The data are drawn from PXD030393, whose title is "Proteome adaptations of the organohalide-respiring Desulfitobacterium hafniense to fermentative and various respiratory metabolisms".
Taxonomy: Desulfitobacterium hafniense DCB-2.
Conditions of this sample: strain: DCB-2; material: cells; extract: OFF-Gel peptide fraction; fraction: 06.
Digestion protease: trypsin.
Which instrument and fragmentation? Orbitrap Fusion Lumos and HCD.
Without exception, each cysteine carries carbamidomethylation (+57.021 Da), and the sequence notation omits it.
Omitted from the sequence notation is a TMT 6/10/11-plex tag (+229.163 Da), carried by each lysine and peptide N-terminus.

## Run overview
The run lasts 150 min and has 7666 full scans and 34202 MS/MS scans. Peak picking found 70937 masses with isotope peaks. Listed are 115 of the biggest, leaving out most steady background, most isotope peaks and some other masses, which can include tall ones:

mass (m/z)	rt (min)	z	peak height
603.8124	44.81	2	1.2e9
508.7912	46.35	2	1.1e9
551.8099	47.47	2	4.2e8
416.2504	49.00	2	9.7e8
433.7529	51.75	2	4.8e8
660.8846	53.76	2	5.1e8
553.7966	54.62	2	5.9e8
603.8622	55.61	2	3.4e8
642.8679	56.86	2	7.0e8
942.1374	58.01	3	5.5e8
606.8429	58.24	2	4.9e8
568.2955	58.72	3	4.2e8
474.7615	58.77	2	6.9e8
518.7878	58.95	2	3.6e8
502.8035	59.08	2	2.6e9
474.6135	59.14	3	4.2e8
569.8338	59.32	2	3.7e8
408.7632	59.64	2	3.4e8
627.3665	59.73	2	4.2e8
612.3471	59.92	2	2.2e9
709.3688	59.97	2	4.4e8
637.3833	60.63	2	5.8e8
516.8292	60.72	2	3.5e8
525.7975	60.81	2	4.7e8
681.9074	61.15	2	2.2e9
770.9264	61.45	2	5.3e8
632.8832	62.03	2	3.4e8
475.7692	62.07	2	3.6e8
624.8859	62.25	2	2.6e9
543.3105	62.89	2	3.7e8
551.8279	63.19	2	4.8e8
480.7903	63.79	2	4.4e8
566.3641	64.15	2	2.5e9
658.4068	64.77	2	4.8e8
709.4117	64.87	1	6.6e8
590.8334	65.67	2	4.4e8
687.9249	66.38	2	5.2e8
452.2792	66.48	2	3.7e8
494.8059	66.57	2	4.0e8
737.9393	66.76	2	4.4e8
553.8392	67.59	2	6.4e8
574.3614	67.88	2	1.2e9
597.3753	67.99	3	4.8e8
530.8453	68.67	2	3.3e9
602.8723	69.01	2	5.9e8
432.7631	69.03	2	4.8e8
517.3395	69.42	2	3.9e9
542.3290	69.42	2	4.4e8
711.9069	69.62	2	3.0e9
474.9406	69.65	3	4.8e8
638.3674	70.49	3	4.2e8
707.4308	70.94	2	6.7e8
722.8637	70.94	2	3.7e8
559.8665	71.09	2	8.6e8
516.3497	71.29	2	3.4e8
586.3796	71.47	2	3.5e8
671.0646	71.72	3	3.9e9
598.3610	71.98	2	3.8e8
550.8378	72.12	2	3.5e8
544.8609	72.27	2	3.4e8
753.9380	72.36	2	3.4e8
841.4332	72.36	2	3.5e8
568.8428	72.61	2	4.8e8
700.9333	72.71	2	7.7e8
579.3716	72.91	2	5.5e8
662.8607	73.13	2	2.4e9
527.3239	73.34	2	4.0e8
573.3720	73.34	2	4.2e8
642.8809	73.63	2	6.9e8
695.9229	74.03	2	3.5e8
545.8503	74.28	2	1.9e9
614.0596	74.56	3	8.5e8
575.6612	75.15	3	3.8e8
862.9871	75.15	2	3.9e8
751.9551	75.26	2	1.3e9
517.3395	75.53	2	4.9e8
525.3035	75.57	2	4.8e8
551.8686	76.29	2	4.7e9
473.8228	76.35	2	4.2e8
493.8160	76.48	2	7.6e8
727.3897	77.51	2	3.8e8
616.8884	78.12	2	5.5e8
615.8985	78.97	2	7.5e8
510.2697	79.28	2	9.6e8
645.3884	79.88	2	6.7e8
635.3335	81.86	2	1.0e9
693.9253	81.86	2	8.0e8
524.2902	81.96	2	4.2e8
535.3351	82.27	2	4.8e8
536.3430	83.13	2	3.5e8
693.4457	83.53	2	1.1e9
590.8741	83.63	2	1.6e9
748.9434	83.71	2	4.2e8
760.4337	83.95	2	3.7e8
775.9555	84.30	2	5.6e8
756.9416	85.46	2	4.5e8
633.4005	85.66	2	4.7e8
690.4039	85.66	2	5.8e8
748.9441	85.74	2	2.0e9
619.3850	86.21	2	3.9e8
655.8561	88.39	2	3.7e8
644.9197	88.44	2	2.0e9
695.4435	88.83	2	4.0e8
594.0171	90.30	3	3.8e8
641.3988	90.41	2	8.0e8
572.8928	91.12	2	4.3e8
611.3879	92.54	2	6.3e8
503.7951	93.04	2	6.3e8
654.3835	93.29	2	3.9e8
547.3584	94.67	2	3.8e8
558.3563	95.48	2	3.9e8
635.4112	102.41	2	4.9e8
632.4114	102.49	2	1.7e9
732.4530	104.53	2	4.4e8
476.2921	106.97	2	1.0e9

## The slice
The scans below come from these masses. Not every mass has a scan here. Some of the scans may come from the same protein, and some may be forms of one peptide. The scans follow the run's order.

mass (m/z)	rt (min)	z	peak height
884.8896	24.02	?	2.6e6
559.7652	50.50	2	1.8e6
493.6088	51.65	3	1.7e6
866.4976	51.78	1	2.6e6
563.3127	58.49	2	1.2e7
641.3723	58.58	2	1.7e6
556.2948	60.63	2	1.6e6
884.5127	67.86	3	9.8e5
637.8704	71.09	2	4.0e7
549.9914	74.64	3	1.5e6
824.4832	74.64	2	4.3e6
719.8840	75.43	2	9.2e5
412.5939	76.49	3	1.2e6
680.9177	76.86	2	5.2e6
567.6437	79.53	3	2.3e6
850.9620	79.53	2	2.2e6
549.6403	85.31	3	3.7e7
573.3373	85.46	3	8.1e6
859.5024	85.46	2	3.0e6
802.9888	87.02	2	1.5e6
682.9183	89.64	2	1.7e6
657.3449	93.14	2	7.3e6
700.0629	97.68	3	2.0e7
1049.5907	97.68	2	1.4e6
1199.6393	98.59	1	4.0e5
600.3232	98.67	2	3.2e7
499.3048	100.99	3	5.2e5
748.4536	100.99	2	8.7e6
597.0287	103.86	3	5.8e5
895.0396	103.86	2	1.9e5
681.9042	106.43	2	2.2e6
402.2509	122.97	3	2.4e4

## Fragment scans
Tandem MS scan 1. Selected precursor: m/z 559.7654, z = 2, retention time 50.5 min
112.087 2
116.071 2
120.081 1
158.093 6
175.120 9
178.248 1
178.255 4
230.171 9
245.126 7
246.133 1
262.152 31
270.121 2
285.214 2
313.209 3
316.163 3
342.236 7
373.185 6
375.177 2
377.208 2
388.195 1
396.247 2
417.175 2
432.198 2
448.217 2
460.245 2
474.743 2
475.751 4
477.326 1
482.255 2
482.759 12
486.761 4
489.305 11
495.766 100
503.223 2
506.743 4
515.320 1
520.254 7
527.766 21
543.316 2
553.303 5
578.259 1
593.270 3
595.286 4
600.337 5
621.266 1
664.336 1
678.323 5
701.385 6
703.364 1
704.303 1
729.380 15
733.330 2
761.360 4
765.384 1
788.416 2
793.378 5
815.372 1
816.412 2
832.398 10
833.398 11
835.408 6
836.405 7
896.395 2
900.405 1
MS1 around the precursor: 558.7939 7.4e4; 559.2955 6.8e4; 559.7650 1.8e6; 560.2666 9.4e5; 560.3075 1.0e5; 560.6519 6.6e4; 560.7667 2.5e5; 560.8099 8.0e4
Possible peptides:
#1 M(+15.99)M(+15.99)FGESR (99%)
Fragment assignments: 112.087 imm(R-NH3), 120.081 imm(F), 158.093 y1-NH3, 175.120 y1, 230.171 tag ion, 245.126 y2-NH3, 262.152 y2, 373.185 y3-H2O, 377.208 b1, 448.217 y4, 460.245 b2-CH4SO, 527.766 precursor-CH4SO 2+, 578.259 y5-NH3, 595.286 y5, 664.336 b4-CH4SO, 678.323 y6-CH4SO, 793.378 b5-CH4SO

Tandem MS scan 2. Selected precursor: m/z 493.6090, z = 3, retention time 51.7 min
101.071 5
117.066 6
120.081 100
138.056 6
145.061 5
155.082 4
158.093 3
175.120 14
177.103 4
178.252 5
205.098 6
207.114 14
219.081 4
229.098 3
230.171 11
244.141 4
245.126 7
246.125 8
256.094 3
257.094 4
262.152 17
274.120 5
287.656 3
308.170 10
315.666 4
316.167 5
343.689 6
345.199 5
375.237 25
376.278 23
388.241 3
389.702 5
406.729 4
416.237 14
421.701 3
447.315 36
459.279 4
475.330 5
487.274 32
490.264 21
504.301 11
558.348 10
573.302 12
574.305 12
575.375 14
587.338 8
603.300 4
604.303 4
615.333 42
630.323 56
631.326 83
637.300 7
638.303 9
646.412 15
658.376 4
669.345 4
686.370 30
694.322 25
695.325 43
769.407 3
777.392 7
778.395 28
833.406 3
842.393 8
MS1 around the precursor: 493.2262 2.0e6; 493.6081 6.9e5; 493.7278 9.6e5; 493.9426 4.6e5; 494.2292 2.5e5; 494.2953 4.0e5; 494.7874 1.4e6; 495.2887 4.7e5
Possible peptides:
#1 DAAQAM(+15.99)AQAK (99%)
Fragment assignments: 101.071 imm(Q), 230.171 tag ion, 345.199 b1, 376.278 y1, 388.241 a2, 416.237 b2, 447.315 y2, 459.279 a3, 487.274 b3, 558.348 y3-NH3, 575.375 y3, 587.338 a4, 615.333 b4, 646.412 y4, 658.376 a5, 669.345 b5-NH3, 686.370 b5, 769.407 b6-CH4SO, 833.406 b6

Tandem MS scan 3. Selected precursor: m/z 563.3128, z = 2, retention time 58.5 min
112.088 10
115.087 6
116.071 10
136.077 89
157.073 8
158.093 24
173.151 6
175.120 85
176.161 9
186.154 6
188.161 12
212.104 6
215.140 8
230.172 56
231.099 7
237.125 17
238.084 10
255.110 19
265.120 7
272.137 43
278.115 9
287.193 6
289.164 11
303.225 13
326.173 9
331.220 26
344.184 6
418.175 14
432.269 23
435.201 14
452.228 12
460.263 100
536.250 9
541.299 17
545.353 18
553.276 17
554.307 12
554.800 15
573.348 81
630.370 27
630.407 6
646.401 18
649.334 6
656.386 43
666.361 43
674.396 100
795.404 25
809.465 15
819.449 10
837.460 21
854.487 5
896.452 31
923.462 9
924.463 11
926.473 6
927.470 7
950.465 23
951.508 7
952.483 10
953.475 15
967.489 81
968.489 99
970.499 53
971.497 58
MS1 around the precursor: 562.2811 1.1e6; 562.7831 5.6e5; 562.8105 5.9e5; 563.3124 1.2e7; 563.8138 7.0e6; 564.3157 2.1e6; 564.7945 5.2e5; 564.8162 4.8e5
Possible peptides:
#1 TELTYNR (99%)
Fragment assignments: 112.088 imm(R-NH3), 136.077 imm(Y), 158.093 y1-NH3, 175.120 y1, 215.140 int. LT, 230.172 tag ion, 237.125 int. TY-CO, 265.120 int. TY, 272.137 y2-NH3, 278.115 int. YN, 289.164 y2, 303.225 a1, 326.173 int. ELT-H2O, 331.220 b1, 344.184 int. ELT, 432.269 a2, 435.201 y3-NH3, 452.228 y3, 460.263 b2, 536.250 y4-NH3, 545.353 a3, 553.276 y4, 554.307 precursor-H2O 2+, 554.800 precursor-NH3 2+, 573.348 b3, 646.401 a4, 649.334 y5-NH3, 656.386 b4-H2O, 666.361 y5, 674.396 b4, 795.404 y6, 809.465 a5, 819.449 b5-H2O, 837.460 b5, 951.508 b6

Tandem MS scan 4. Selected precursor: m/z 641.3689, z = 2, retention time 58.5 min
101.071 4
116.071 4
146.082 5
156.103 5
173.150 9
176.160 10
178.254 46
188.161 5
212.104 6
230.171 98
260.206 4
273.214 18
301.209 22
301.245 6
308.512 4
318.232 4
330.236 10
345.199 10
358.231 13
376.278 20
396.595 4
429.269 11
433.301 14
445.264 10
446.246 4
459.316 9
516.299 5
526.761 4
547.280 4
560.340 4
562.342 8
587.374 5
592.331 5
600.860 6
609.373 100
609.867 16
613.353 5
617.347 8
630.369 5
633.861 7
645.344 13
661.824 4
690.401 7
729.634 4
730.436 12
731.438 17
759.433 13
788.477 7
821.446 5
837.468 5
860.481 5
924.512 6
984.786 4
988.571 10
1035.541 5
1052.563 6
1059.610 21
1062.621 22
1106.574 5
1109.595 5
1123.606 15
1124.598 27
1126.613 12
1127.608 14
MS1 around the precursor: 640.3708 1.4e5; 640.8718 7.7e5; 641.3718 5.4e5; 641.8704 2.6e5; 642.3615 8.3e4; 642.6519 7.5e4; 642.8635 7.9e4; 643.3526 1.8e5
Possible peptides:
#1 QSFQEGK (90%)
Fragment assignments: 101.071 imm(Q), 230.171 tag ion, 330.236 a1, 358.231 b1, 376.278 y1, 433.301 y2, 445.264 b2, 562.342 y3, 592.331 b3, 690.401 y4, 837.468 y5, 924.512 y6

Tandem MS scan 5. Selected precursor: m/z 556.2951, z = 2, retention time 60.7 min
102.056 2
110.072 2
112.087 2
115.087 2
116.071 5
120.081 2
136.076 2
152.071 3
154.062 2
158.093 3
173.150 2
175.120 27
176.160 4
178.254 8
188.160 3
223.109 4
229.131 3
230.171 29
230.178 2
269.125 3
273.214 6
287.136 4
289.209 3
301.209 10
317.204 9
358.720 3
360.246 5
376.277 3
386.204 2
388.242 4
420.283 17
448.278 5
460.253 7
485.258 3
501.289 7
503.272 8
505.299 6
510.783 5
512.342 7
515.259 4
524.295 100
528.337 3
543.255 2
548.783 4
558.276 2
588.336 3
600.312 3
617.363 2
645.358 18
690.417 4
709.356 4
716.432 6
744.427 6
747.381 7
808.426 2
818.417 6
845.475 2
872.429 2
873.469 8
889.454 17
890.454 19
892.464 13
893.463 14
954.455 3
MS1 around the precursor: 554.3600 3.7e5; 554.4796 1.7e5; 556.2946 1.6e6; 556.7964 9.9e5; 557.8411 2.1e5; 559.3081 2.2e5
Possible peptides:
#1 AFGM(+15.99)GVER (99%)
Fragment assignments: 102.056 imm(E), 112.087 imm(R-NH3), 120.081 imm(F), 158.093 y1-NH3, 175.120 y1, 230.171 tag ion, 273.214 a1, 287.136 y2-NH3, 301.209 b1, 386.204 y3-NH3, 420.283 a2, 448.278 b2, 460.253 y4, 505.299 b3, 524.295 precursor-CH4SO 2+, 588.336 b4-CH4SO, 600.312 y6-CH4SO, 645.358 b5-CH4SO, 709.356 b5, 744.427 b6-CH4SO, 747.381 y7-CH4SO, 808.426 b6, 873.469 b7-CH4SO

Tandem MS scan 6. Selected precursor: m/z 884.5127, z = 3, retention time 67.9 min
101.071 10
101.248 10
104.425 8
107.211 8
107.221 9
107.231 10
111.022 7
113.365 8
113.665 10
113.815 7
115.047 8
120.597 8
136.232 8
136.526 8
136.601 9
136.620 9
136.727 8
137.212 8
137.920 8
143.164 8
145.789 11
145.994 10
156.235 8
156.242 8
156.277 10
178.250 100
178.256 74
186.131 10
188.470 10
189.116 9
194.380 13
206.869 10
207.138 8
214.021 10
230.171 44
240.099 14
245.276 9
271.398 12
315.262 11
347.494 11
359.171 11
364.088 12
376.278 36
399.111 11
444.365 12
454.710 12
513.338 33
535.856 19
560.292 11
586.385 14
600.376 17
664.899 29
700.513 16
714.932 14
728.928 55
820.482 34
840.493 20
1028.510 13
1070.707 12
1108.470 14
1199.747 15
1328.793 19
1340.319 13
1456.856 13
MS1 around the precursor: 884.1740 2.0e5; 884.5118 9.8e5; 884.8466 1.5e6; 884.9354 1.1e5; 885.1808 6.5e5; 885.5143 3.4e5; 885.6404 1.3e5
Possible peptides:
#1 LKLEQEEQVQQAQQHK (99%)
Fragment assignments: 101.071 imm(Q), 230.171 tag ion, 315.262 a1, 376.278 y1, 513.338 y2, 535.856 b5 2+, 600.376 b6 2+, 664.899 b7 2+, 700.513 b2, 728.928 b8 2+, 840.493 y5, 1070.707 b5, 1199.747 b6, 1328.793 b7, 1456.856 b8

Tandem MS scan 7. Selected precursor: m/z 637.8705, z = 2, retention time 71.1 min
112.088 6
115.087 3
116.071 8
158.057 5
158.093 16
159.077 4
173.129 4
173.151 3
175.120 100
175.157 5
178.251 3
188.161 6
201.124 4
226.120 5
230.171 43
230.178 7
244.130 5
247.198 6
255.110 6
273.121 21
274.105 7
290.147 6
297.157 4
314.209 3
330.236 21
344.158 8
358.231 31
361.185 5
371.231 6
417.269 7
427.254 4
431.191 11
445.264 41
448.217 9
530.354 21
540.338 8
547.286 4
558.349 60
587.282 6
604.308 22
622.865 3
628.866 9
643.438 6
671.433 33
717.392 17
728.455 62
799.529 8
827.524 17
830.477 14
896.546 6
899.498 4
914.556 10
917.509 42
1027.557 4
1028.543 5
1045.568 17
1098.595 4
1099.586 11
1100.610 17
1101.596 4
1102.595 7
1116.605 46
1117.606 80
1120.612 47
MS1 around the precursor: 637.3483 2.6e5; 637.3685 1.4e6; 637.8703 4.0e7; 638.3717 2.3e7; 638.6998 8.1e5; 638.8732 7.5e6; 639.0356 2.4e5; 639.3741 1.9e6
Possible peptides:
#1 QSLIGVSADR (99%)
Fragment assignments: 112.088 imm(R-NH3), 158.093 y1-NH3, 159.077 int. SA, 173.129 int. SL-CO, 175.120 y1, 201.124 int. SL, 226.120 int. GVS-H2O, 230.171 tag ion, 244.130 int. GVS, 273.121 y2-NH3, 274.105 int. SAD, 290.147 y2, 314.209 int. SLI, 330.236 a1, 344.158 y3-NH3, 358.231 b1, 361.185 y3, 371.231 int. SLIG, 417.269 a2, 427.254 b2-H2O, 431.191 y4-NH3, 445.264 b2, 448.217 y4, 530.354 a3, 540.338 b3-H2O, 547.286 y5, 558.349 b3, 587.282 y6-NH3, 604.308 y6, 628.866 precursor-H2O 2+, 643.438 a4, 671.433 b4, 717.392 y7, 728.455 b5, 799.529 a6, 827.524 b6, 830.477 y8, 896.546 b7-H2O, 899.498 y9-H2O, 914.556 b7, 917.509 y9

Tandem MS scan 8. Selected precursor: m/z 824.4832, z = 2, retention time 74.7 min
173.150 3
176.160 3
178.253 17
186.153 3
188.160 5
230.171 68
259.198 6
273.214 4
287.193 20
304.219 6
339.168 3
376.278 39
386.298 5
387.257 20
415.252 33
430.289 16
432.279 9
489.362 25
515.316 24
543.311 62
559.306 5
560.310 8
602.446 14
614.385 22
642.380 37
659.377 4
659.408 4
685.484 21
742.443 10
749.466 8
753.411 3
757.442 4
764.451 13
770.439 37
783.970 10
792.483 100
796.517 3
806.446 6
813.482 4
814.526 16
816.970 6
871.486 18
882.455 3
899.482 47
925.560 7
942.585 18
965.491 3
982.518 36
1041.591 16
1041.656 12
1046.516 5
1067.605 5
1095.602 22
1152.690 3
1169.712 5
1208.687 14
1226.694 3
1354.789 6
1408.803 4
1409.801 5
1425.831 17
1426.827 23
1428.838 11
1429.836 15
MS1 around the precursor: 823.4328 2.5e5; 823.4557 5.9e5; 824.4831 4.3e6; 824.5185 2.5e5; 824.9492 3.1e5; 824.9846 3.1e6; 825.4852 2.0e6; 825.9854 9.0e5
Possible peptides:
#1 GQQVQEM(+15.99)ILK (99%)
Fragment assignments: 230.171 tag ion, 259.198 a1, 287.193 b1, 376.278 y1, 387.257 a2, 415.252 b2, 489.362 y2, 515.316 a3, 543.311 b3, 602.446 y3, 614.385 a4, 642.380 b4, 685.484 y4-CH4SO, 742.443 a5, 753.411 b5-NH3, 770.439 b5, 792.483 precursor-CH4SO 2+, 814.526 y5-CH4SO, 871.486 a6, 882.455 b6-NH3, 899.482 b6, 942.585 y6-CH4SO, 982.518 b7-CH4SO, 1041.656 y7-CH4SO, 1046.516 b7, 1095.602 b8-CH4SO, 1169.712 y8-CH4SO, 1208.687 b9-CH4SO

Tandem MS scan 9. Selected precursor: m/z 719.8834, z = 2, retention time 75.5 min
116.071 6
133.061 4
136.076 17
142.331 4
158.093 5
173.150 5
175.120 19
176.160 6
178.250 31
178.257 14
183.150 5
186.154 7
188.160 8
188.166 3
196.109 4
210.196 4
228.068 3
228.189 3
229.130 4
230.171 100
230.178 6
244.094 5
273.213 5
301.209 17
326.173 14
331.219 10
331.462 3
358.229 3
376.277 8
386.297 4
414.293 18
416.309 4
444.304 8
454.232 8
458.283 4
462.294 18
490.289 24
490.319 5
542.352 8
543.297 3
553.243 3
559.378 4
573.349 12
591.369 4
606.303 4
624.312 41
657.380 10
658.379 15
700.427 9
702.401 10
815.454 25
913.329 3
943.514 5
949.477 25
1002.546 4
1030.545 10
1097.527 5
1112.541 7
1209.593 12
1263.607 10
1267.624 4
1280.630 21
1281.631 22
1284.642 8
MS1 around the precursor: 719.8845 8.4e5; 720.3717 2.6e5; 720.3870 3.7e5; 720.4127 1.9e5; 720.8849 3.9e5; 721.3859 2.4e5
Possible peptides:
#1 PYPLDQSYAR (99%)
Fragment assignments: 136.076 imm(Y), 158.093 y1-NH3, 175.120 y1, 229.130 y2-NH3, 230.171 tag ion, 326.173 int. PLD, 454.232 int. PLDQ, 462.294 a2, 490.289 b2, 606.303 y5-H2O, 624.312 y5, 700.427 b4, 815.454 b5, 943.514 b6, 949.477 y8, 1002.546 a7, 1030.545 b7, 1112.541 y9

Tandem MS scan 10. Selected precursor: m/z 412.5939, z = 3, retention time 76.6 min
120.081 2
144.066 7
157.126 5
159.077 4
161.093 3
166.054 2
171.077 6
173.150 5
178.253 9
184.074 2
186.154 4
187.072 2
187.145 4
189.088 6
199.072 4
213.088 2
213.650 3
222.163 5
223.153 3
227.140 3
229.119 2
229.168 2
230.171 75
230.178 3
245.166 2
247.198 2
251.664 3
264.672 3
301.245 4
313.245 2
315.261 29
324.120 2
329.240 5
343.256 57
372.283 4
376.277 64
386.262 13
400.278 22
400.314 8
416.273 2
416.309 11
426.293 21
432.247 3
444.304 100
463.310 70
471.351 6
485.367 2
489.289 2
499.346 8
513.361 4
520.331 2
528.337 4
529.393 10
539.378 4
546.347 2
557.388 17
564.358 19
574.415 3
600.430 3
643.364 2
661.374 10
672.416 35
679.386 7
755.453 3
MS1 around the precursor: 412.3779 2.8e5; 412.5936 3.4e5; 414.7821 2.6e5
Possible peptides:
#1 ITIDTSK (99%)
Fragment assignments: 161.093 int. TS-CO, 171.077 int. TS-H2O, 189.088 int. TS, 223.153 y2-H2O 2+, 229.119 int. ID, 230.171 tag ion, 315.261 a1, 343.256 b1, 376.277 y1, 416.309 a2, 426.293 b2-H2O, 444.304 b2, 463.310 y2, 529.393 a3, 539.378 b3-H2O, 546.347 y3-H2O, 557.388 b3, 564.358 y3, 661.374 y4-H2O, 672.416 b4, 679.386 y4, 755.453 b5-H2O

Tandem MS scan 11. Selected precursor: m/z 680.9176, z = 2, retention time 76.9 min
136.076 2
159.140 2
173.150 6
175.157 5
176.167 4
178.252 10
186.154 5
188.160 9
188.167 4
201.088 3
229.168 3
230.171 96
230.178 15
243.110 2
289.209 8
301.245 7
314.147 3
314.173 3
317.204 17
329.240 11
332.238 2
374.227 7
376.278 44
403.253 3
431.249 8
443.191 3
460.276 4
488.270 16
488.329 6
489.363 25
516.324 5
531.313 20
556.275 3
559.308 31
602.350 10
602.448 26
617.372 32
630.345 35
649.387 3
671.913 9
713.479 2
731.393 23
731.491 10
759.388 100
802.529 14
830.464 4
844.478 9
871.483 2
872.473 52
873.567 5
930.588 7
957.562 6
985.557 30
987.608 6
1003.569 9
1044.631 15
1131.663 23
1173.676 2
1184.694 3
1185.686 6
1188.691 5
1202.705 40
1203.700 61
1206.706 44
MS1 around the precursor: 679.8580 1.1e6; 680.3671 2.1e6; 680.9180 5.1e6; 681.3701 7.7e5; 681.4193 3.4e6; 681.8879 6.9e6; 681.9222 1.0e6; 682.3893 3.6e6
Possible peptides:
#1 SGGGAAELLK (99%)
Fragment assignments: 201.088 int. AE, 230.171 tag ion, 243.110 int. GGGA, 289.209 a1, 314.173 int. AEL, 317.204 b1, 374.227 b2, 376.278 y1, 403.253 a3, 431.249 b3, 460.276 a4, 488.270 b4, 489.363 y2, 531.313 a5, 559.308 b5, 602.350 a6, 602.448 y3, 630.345 b6, 671.913 precursor-H2O 2+, 713.479 y4-H2O, 731.393 a7, 731.491 y4, 759.388 b7, 802.529 y5, 844.478 a8, 872.473 b8, 873.567 y6, 930.588 y7, 957.562 a9, 985.557 b9, 987.608 y8, 1044.631 y9

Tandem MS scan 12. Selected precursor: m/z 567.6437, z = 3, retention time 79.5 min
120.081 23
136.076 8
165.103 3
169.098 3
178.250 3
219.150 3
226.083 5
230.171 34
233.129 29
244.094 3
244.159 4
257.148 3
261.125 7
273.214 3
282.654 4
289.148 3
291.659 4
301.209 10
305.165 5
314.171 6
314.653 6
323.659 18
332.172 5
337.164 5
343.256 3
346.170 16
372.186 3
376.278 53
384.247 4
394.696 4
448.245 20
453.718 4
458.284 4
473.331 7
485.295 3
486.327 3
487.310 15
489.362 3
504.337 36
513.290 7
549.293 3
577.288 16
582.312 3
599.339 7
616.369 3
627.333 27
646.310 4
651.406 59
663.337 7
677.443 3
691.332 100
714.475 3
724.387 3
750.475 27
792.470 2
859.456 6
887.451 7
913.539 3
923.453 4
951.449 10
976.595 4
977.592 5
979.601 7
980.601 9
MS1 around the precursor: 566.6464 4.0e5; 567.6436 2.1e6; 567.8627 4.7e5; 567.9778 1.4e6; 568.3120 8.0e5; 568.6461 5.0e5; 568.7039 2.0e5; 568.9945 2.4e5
Possible peptides:
#1 AM(+15.99)ENPYVFQK (99%)
Fragment assignments: 120.081 imm(F), 136.076 imm(Y), 226.083 int. EN-H2O, 230.171 tag ion, 233.129 int. PY-CO, 244.094 int. EN, 244.159 y2-NH3 2+, 261.125 int. PY, 273.214 a1, 301.209 b1, 376.278 y1, 384.247 b2-CH4SO, 448.245 b2, 486.327 y2-H2O, 487.310 y2-NH3, 504.337 y2, 513.290 b3-CH4SO, 549.293 a3, 577.288 b3, 627.333 b4-CH4SO, 651.406 y3, 663.337 a4, 691.332 b4, 724.387 b5-CH4SO, 750.475 y4, 887.451 b6-CH4SO, 913.539 y5, 923.453 a6, 951.449 b6

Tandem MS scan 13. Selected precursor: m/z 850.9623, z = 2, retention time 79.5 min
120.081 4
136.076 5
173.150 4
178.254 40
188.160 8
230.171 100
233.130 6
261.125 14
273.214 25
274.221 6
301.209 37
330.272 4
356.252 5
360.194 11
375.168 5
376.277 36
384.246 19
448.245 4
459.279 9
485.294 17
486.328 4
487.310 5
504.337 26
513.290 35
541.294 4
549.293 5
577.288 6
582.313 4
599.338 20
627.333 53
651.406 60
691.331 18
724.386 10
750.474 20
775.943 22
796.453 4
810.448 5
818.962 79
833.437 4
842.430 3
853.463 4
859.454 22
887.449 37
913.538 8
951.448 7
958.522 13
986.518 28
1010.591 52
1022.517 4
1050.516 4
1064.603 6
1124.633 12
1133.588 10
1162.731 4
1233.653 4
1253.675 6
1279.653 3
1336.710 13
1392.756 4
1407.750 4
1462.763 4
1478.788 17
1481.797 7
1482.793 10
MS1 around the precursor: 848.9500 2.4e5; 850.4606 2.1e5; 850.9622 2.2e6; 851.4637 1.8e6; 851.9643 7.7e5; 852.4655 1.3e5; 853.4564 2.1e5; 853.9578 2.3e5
The same neutral mass as scan 12, at another charge and at about the same time. Recurring here: scan 12's b3, b4, b6, y1, y2, y3, y4 and y5.
Possible peptides:
#1 AM(+15.99)ENPYVFQK (99%)
Fragment assignments: 120.081 imm(F), 136.076 imm(Y), 230.171 tag ion, 273.214 a1, 301.209 b1, 360.194 int. PYV, 375.168 int. NPY, 376.277 y1, 384.246 b2-CH4SO, 448.245 b2, 486.328 y2-H2O, 487.310 y2-NH3, 504.337 y2, 513.290 b3-CH4SO, 549.293 a3, 577.288 b3, 627.333 b4-CH4SO, 651.406 y3, 691.331 b4, 724.386 b5-CH4SO, 750.474 y4, 818.962 precursor-CH4SO 2+, 887.449 b6-CH4SO, 913.538 y5, 951.448 b6, 986.518 b7-CH4SO, 1010.591 y6, 1022.517 a7, 1050.516 b7, 1124.633 y7, 1133.588 b8-CH4SO, 1253.675 y8, 1336.710 y9-CH4SO

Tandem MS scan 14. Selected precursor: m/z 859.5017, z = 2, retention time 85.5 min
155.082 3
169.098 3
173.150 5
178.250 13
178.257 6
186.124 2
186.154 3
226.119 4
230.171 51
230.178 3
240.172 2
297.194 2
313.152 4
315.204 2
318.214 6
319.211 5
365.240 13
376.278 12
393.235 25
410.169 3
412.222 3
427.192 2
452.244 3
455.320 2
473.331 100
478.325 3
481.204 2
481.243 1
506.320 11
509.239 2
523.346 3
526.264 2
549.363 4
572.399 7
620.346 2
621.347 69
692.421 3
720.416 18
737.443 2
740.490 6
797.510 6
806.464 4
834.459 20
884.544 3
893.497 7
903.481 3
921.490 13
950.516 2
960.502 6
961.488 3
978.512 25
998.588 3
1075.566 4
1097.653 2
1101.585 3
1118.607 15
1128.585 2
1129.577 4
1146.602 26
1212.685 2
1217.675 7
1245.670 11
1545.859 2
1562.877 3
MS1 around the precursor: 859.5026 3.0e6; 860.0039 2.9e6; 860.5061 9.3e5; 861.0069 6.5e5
Possible peptides:
#1 YLDVNSGPAVPK (99%)
Fragment assignments: 155.082 int. GP, 169.098 int. PA, 226.119 int. GPA, 230.171 tag ion, 313.152 int. SGPA, 365.240 a1, 376.278 y1, 393.235 b1, 455.320 y2-H2O, 473.331 y2, 478.325 a2, 506.320 b2, 572.399 y3, 621.347 b3, 692.421 a4, 720.416 b4, 740.490 y5, 797.510 y6, 806.464 a5, 834.459 b5, 884.544 y7, 893.497 a6, 903.481 b6-H2O, 921.490 b6, 950.516 a7, 960.502 b7-H2O, 961.488 b7-NH3, 978.512 b7, 998.588 y8, 1075.566 b8, 1097.653 y9, 1118.607 a9, 1128.585 b9-H2O, 1129.577 b9-NH3, 1146.602 b9, 1212.685 y10, 1217.675 a10, 1245.670 b10

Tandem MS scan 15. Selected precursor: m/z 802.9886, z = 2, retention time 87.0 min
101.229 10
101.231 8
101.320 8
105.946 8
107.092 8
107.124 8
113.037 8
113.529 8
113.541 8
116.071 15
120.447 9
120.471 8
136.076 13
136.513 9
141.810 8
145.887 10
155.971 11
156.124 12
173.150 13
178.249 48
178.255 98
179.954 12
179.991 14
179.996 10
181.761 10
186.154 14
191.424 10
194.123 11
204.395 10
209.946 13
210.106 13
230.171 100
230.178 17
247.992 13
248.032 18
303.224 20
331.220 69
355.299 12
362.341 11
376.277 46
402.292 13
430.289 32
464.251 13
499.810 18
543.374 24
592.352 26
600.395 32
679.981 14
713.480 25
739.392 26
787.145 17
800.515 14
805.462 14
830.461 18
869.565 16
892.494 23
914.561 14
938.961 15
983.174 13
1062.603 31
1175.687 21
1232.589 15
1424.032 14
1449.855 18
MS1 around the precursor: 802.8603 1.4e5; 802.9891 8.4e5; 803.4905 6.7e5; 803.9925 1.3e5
Possible peptides:
#1 TVLGLSNVSQ(+0.98)K (98%)
Fragment assignments: 230.171 tag ion, 303.224 a1, 331.220 b1, 376.277 y1, 402.292 a2, 430.289 b2, 543.374 b3, 592.352 y3, 600.395 b4, 713.480 b5, 800.515 b6, 805.462 y5, 892.494 y6, 914.561 b7, 1062.603 y8, 1175.687 y9

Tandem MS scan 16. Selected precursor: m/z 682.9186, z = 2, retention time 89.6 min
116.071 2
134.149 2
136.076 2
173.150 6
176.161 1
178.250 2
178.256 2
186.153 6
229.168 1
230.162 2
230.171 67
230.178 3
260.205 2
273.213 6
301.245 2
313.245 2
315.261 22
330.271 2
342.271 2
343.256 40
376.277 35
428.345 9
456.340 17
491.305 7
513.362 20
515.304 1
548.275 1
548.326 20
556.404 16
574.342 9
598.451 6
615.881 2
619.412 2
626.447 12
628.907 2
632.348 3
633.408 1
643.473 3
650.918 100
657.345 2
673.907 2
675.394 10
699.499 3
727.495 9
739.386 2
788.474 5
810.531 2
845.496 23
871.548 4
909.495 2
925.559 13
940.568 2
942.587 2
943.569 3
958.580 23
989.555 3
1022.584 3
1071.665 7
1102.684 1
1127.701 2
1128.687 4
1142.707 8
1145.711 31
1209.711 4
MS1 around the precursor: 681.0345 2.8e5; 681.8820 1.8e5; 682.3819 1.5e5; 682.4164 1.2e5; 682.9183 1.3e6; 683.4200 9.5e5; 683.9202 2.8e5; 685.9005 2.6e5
Possible peptides:
#1 LIGLTM(+15.99)DK (99%)
Fragment assignments: 230.171 tag ion, 315.261 a1, 343.256 b1, 376.277 y1, 428.345 a2, 456.340 b2, 491.305 y2, 513.362 b3, 574.342 y3-CH4SO, 598.451 a4, 626.447 b4, 650.918 precursor-CH4SO 2+, 673.907 precursor-H2O 2+, 675.394 y4-CH4SO, 699.499 a5, 727.495 b5, 739.386 y4, 788.474 y5-CH4SO, 810.531 b6-CH4SO, 845.496 y6-CH4SO, 909.495 y6, 925.559 b7-CH4SO, 958.580 y7-CH4SO, 989.555 b7, 1022.584 y7

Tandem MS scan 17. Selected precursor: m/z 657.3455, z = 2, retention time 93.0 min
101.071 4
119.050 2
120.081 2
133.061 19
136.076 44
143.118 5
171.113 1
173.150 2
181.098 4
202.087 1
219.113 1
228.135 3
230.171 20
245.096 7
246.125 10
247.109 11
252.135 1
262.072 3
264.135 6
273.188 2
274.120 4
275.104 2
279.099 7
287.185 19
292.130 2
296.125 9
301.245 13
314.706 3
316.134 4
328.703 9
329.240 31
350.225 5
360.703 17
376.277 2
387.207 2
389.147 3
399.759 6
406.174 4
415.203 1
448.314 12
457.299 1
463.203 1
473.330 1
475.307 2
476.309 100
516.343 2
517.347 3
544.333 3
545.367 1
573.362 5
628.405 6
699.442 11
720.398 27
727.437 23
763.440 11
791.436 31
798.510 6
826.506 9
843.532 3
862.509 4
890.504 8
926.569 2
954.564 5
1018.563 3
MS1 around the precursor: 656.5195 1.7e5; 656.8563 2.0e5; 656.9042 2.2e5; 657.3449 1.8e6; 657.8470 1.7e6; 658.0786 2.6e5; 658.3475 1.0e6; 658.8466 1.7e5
Possible peptides:
#1 VFPM(+15.99)AVQYN (99%)
Fragment assignments: 101.071 imm(Q), 120.081 imm(F), 133.061 y1, 136.076 imm(Y), 143.118 int. AV-CO, 171.113 int. AV, 228.135 int. VQ, 230.171 tag ion, 245.096 int. PM(+15.99), 264.135 int. QY-CO, 279.099 y2-NH3, 292.130 int. QY, 296.125 y2, 301.245 a1, 316.134 int. PM(+15.99)A, 329.240 b1, 406.174 y3-H2O, 415.203 int. PM(+15.99)AV, 448.314 a2, 463.203 int. FPM(+15.99)A, 476.309 b2, 545.367 a3, 573.362 b3, 720.398 b4, 727.437 b5-CH4SO, 763.440 a5, 791.436 b5, 826.506 b6-CH4SO, 862.509 a6, 890.504 b6, 954.564 b7-CH4SO, 1018.563 b7

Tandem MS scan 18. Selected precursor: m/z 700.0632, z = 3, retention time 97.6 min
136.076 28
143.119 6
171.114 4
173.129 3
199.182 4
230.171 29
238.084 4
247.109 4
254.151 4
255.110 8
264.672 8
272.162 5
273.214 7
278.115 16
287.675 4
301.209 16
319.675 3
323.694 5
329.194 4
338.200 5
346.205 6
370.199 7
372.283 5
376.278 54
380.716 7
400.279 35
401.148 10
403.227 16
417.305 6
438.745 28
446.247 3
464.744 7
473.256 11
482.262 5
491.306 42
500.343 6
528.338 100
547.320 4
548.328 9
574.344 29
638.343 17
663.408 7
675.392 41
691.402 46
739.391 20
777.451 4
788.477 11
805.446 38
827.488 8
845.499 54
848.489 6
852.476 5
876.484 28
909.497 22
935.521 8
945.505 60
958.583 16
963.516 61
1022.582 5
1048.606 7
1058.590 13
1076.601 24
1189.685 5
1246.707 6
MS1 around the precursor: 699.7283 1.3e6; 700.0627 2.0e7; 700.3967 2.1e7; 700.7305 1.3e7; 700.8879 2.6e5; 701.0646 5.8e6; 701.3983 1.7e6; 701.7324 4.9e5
Against scan 16, this peptide measures about 733.35 Da heavier. Recurring here: that scan's y1, y2, y4, y6 and y7. Shifted by that mass: that scan's b1 to 1076.601 (b8 here), b2 to 1189.685 (b9 here), b3 to 1246.707 (b10 here).
Possible peptides:
#1 AVQYNASLIGLTM(+15.99)DK (99%)
Fragment assignments: 136.076 imm(Y), 143.119 int. IG-CO, 171.114 int. IG, 230.171 tag ion, 254.151 int. ASL-H2O, 272.162 int. ASL, 273.214 a1, 278.115 int. YN, 287.675 y3-CH4SO 2+, 301.209 b1, 319.675 y3 2+, 338.200 y4-CH4SO 2+, 370.199 y4 2+, 372.283 a2, 376.278 y1, 400.279 b2, 446.247 y6-H2O 2+, 491.306 y2, 500.343 a3, 528.338 b3, 574.344 y3-CH4SO, 638.343 y3, 663.408 a4, 675.392 y4-CH4SO, 691.402 b4, 739.391 y4, 777.451 a5, 788.477 y5-CH4SO, 805.446 b5, 845.499 y6-CH4SO, 848.489 a6, 852.476 y5, 876.484 b6, 909.497 y6, 935.521 a7, 945.505 b7-H2O, 958.583 y7-CH4SO, 963.516 b7, 1022.582 y7, 1048.606 a8, 1058.590 b8-H2O, 1076.601 b8, 1189.685 b9, 1246.707 b10

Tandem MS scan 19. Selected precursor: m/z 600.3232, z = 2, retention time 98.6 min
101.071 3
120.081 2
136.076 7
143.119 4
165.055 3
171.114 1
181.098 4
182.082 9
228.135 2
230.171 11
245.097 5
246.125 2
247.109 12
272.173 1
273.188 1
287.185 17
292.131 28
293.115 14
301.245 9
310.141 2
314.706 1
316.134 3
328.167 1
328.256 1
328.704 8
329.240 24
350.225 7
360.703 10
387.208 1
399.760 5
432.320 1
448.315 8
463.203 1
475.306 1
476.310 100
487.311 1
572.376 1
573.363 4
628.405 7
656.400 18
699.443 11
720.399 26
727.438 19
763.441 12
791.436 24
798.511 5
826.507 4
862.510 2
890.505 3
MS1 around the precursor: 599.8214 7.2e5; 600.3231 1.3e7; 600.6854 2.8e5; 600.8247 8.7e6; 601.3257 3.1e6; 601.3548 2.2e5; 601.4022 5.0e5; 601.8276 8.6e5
Against scan 17, the neutral mass is about 114.04 Da lighter. Shared peaks include that scan's b1, b2, b3, b4, b5 and b6. Shifted by that mass: that scan's y2 to 182.082 (y1 here).
Possible peptides:
#1 VFPM(+15.99)AVQY (99%)
Fragment assignments: 101.071 imm(Q), 120.081 imm(F), 136.076 imm(Y), 143.119 int. AV-CO, 171.114 int. AV, 182.082 y1, 228.135 int. VQ, 230.171 tag ion, 245.097 int. PM(+15.99), 292.131 y2-H2O, 293.115 y2-NH3, 301.245 a1, 310.141 y2, 316.134 int. PM(+15.99)A, 329.240 b1, 448.315 a2, 463.203 int. FPM(+15.99)A, 476.310 b2, 573.363 b3, 656.400 b4-CH4SO, 720.399 b4, 727.438 b5-CH4SO, 763.441 a5, 791.436 b5, 826.507 b6-CH4SO, 862.510 a6, 890.505 b6

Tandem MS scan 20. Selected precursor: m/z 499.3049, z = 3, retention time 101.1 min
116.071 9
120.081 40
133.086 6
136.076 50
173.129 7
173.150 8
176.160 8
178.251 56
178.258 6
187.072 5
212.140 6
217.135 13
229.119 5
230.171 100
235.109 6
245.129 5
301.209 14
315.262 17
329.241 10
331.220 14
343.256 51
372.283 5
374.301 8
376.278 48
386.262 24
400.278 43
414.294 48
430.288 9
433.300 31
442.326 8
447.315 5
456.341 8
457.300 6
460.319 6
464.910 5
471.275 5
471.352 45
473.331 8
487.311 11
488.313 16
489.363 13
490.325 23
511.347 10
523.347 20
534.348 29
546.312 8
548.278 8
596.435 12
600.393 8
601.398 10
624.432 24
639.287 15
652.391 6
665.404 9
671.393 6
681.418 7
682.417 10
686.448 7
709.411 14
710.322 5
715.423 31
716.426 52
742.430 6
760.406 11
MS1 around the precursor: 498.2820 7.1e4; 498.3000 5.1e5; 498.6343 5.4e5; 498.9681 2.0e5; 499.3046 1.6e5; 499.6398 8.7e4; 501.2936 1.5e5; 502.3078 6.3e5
Possible peptides:
#1 LAPLYGEFK (99%)
Fragment assignments: 120.081 imm(F), 136.076 imm(Y), 230.171 tag ion, 315.262 a1, 343.256 b1, 376.278 y1, 414.294 b2, 511.347 b3, 523.347 y2, 596.435 a4, 624.432 b4, 652.391 y3, 709.411 y4

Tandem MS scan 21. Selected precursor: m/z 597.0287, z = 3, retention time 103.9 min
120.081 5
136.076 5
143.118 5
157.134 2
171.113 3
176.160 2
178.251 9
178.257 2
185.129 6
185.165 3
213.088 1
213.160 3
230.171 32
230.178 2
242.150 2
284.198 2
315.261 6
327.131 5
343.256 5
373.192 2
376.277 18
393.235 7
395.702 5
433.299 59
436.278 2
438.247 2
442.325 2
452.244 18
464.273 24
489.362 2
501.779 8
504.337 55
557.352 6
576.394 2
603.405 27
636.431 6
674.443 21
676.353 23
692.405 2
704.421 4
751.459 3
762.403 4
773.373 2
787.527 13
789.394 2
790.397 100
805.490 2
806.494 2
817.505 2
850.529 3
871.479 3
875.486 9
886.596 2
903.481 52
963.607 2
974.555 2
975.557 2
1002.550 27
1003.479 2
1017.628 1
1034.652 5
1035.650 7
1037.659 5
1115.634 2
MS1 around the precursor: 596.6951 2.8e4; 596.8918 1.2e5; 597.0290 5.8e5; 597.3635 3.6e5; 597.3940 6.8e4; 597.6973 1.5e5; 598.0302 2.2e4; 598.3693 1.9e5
Possible peptides:
#1 YAPDNLVIAVAGK (99%)
Fragment assignments: 136.076 imm(Y), 143.118 int. AV-CO, 157.134 int. IA-CO, 171.113 int. AV, 185.129 int. IA, 185.165 int. LV-CO, 213.088 int. PD, 213.160 int. LV, 230.171 tag ion, 242.150 int. AVA, 284.198 int. VIA, 327.131 int. PDN, 376.277 y1, 393.235 b1, 433.299 y2, 436.278 a2, 464.273 b2, 504.337 y3, 603.405 y4, 674.443 y5, 676.353 b4, 762.403 a5, 773.373 b5-NH3, 787.527 y6, 790.397 b5, 875.486 a6, 886.596 y7, 903.481 b6, 974.555 a7, 975.557 a7 iso1, 1002.550 b7, 1115.634 b8

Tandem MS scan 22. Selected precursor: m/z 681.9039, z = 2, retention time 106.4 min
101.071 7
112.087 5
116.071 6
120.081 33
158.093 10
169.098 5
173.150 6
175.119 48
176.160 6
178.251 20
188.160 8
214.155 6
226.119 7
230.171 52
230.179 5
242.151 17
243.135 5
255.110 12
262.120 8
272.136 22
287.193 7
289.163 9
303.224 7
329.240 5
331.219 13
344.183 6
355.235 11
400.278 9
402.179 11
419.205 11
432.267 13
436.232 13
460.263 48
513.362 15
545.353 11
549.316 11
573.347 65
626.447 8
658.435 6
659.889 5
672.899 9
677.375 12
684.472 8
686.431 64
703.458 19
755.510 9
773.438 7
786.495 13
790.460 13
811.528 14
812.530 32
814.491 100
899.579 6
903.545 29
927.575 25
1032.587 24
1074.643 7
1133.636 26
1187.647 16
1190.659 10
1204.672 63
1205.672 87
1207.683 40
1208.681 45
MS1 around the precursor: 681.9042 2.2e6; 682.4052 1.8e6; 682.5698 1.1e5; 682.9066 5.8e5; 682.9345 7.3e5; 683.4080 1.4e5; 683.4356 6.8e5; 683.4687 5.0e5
Possible peptides:
#1 TELLQIFNR (99%)
Fragment assignments: 101.071 imm(Q), 112.087 imm(R-NH3), 120.081 imm(F), 158.093 y1-NH3, 175.119 y1, 214.155 int. LQ-CO, 230.171 tag ion, 242.151 int. LQ, 243.135 int. EL, 262.120 int. FN, 272.136 y2-NH3, 289.163 y2, 303.224 a1, 331.219 b1, 355.235 int. LLQ, 419.205 y3-NH3, 432.267 a2, 436.232 y3, 460.263 b2, 545.353 a3, 549.316 y4, 573.347 b3, 658.435 a4, 672.899 precursor-H2O 2+, 677.375 y5, 686.431 b4, 773.438 y6-NH3, 786.495 a5, 790.460 y6, 814.491 b5, 899.579 a6, 903.545 y7, 927.575 b6, 1032.587 y8, 1074.643 b7

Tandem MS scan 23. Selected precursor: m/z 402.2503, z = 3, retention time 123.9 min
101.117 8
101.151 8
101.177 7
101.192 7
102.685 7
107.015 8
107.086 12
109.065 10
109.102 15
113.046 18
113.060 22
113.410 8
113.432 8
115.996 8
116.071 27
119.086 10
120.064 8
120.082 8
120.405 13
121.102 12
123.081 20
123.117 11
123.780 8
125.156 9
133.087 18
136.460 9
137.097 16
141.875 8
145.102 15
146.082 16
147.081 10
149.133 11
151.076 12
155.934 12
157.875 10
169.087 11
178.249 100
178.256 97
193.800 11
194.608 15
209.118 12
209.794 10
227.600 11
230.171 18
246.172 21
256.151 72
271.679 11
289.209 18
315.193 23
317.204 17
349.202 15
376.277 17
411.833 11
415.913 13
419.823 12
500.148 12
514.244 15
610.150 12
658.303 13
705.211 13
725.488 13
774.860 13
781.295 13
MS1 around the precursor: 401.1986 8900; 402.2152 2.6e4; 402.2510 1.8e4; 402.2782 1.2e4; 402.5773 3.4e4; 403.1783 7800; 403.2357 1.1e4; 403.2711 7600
Possible peptides: not identified

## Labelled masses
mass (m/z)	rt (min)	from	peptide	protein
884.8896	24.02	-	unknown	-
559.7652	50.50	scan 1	M(+15.99)M(+15.99)FGESR	pheS
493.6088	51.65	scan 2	DAAQAM(+15.99)AQAK	Tetratricopeptide repeat protein (B8FYW3)
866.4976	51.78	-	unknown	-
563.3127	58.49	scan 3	TELTYNR	Peptidase M16 domain protein (B8FQZ7)
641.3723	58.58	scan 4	QSFQEGK	Peptidase U32 (B8G0M8)
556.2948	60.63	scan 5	AFGM(+15.99)GVER	pheS
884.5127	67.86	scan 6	LKLEQEEQVQQAQQHK	Peptidase U32 (B8G0M8)
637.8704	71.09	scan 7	QSLIGVSADR	L-lactate permease (B8G2Q9)
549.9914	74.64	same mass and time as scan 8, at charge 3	GQQVQEM(+15.99)ILK	Peptidase M16 domain protein (B8FQZ7)
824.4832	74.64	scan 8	GQQVQEM(+15.99)ILK	Peptidase M16 domain protein (B8FQZ7)
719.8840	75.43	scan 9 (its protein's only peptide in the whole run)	PYPLDQSYAR	Glucosamine-6-phosphate deaminase (B8FP74) (rests on one peptide)
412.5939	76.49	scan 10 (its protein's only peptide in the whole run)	ITIDTSK	4Fe-4S ferredoxin-type domain-containing protein (B8G050) (rests on one peptide)
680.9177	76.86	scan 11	SGGGAAELLK	L-lactate permease (B8G2Q9)
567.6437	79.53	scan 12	AM(+15.99)ENPYVFQK	glmM
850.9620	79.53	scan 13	AM(+15.99)ENPYVFQK	glmM
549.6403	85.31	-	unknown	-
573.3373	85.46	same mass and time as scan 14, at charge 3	YLDVNSGPAVPK	Dihydropteroate synthase DHPS (B8FX97)
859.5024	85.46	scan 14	YLDVNSGPAVPK	Dihydropteroate synthase DHPS (B8FX97)
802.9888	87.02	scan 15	TVLGLSNVSQ(+0.98)K	Dihydropteroate synthase DHPS (B8FX97)
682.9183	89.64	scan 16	LIGLTM(+15.99)DK	Dihydropteroate synthase DHPS (B8FX97)
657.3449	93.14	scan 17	VFPM(+15.99)AVQYN	Dihydropteroate synthase DHPS (B8FX97)
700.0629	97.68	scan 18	AVQYNASLIGLTM(+15.99)DK	Dihydropteroate synthase DHPS (B8FX97)
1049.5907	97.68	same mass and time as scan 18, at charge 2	AVQYNASLIGLTM(+15.99)DK	Dihydropteroate synthase DHPS (B8FX97)
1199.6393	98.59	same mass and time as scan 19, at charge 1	VFPM(+15.99)AVQY	Dihydropteroate synthase DHPS (B8FX97)
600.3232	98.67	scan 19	VFPM(+15.99)AVQY	Dihydropteroate synthase DHPS (B8FX97)
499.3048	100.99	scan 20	LAPLYGEFK	Peptidase M16 domain protein (B8FQZ7)
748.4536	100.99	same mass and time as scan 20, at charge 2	LAPLYGEFK	Peptidase M16 domain protein (B8FQZ7)
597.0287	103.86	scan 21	YAPDNLVIAVAGK	Peptidase M16 domain protein (B8FQZ7)
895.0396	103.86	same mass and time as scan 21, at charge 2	YAPDNLVIAVAGK	Peptidase M16 domain protein (B8FQZ7)
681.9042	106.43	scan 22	TELLQIFNR	Peptidase U32 (B8G0M8)
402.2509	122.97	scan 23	unknown	-

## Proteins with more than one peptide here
- Scans 1 and 5: 2 peptides of Phenylalanine--tRNA ligase alpha subunit (pheS, B8G0L8). These scans cover residues 236-242 and 308-315 of its 340 residues.
- Scans 3, 8, 20 and 21: 4 peptides of Peptidase M16 domain protein (Dhaf_3667, B8FQZ7). These scans cover residues 179-191, 201-209, 222-231 and 360-366 of its 424 residues.
- Scans 4, 6 and 22: 3 peptides of Peptidase U32 (Dhaf_0229, B8G0M8). These scans cover residues 296-304, 417-423 and 543-558 of its 872 residues.
- Scans 7 and 11: 2 peptides of L-lactate permease (Dhaf_3391, B8G2Q9). These scans cover residues 93-102 and 439-448 of its 623 residues.
- Scans 14, 15, 16, 17, 18 and 19: 6 peptides of Dihydropteroate synthase DHPS (Dhaf_2792, B8FX97). These scans cover residues 41-52, 110-128 and 195-205 of its 264 residues.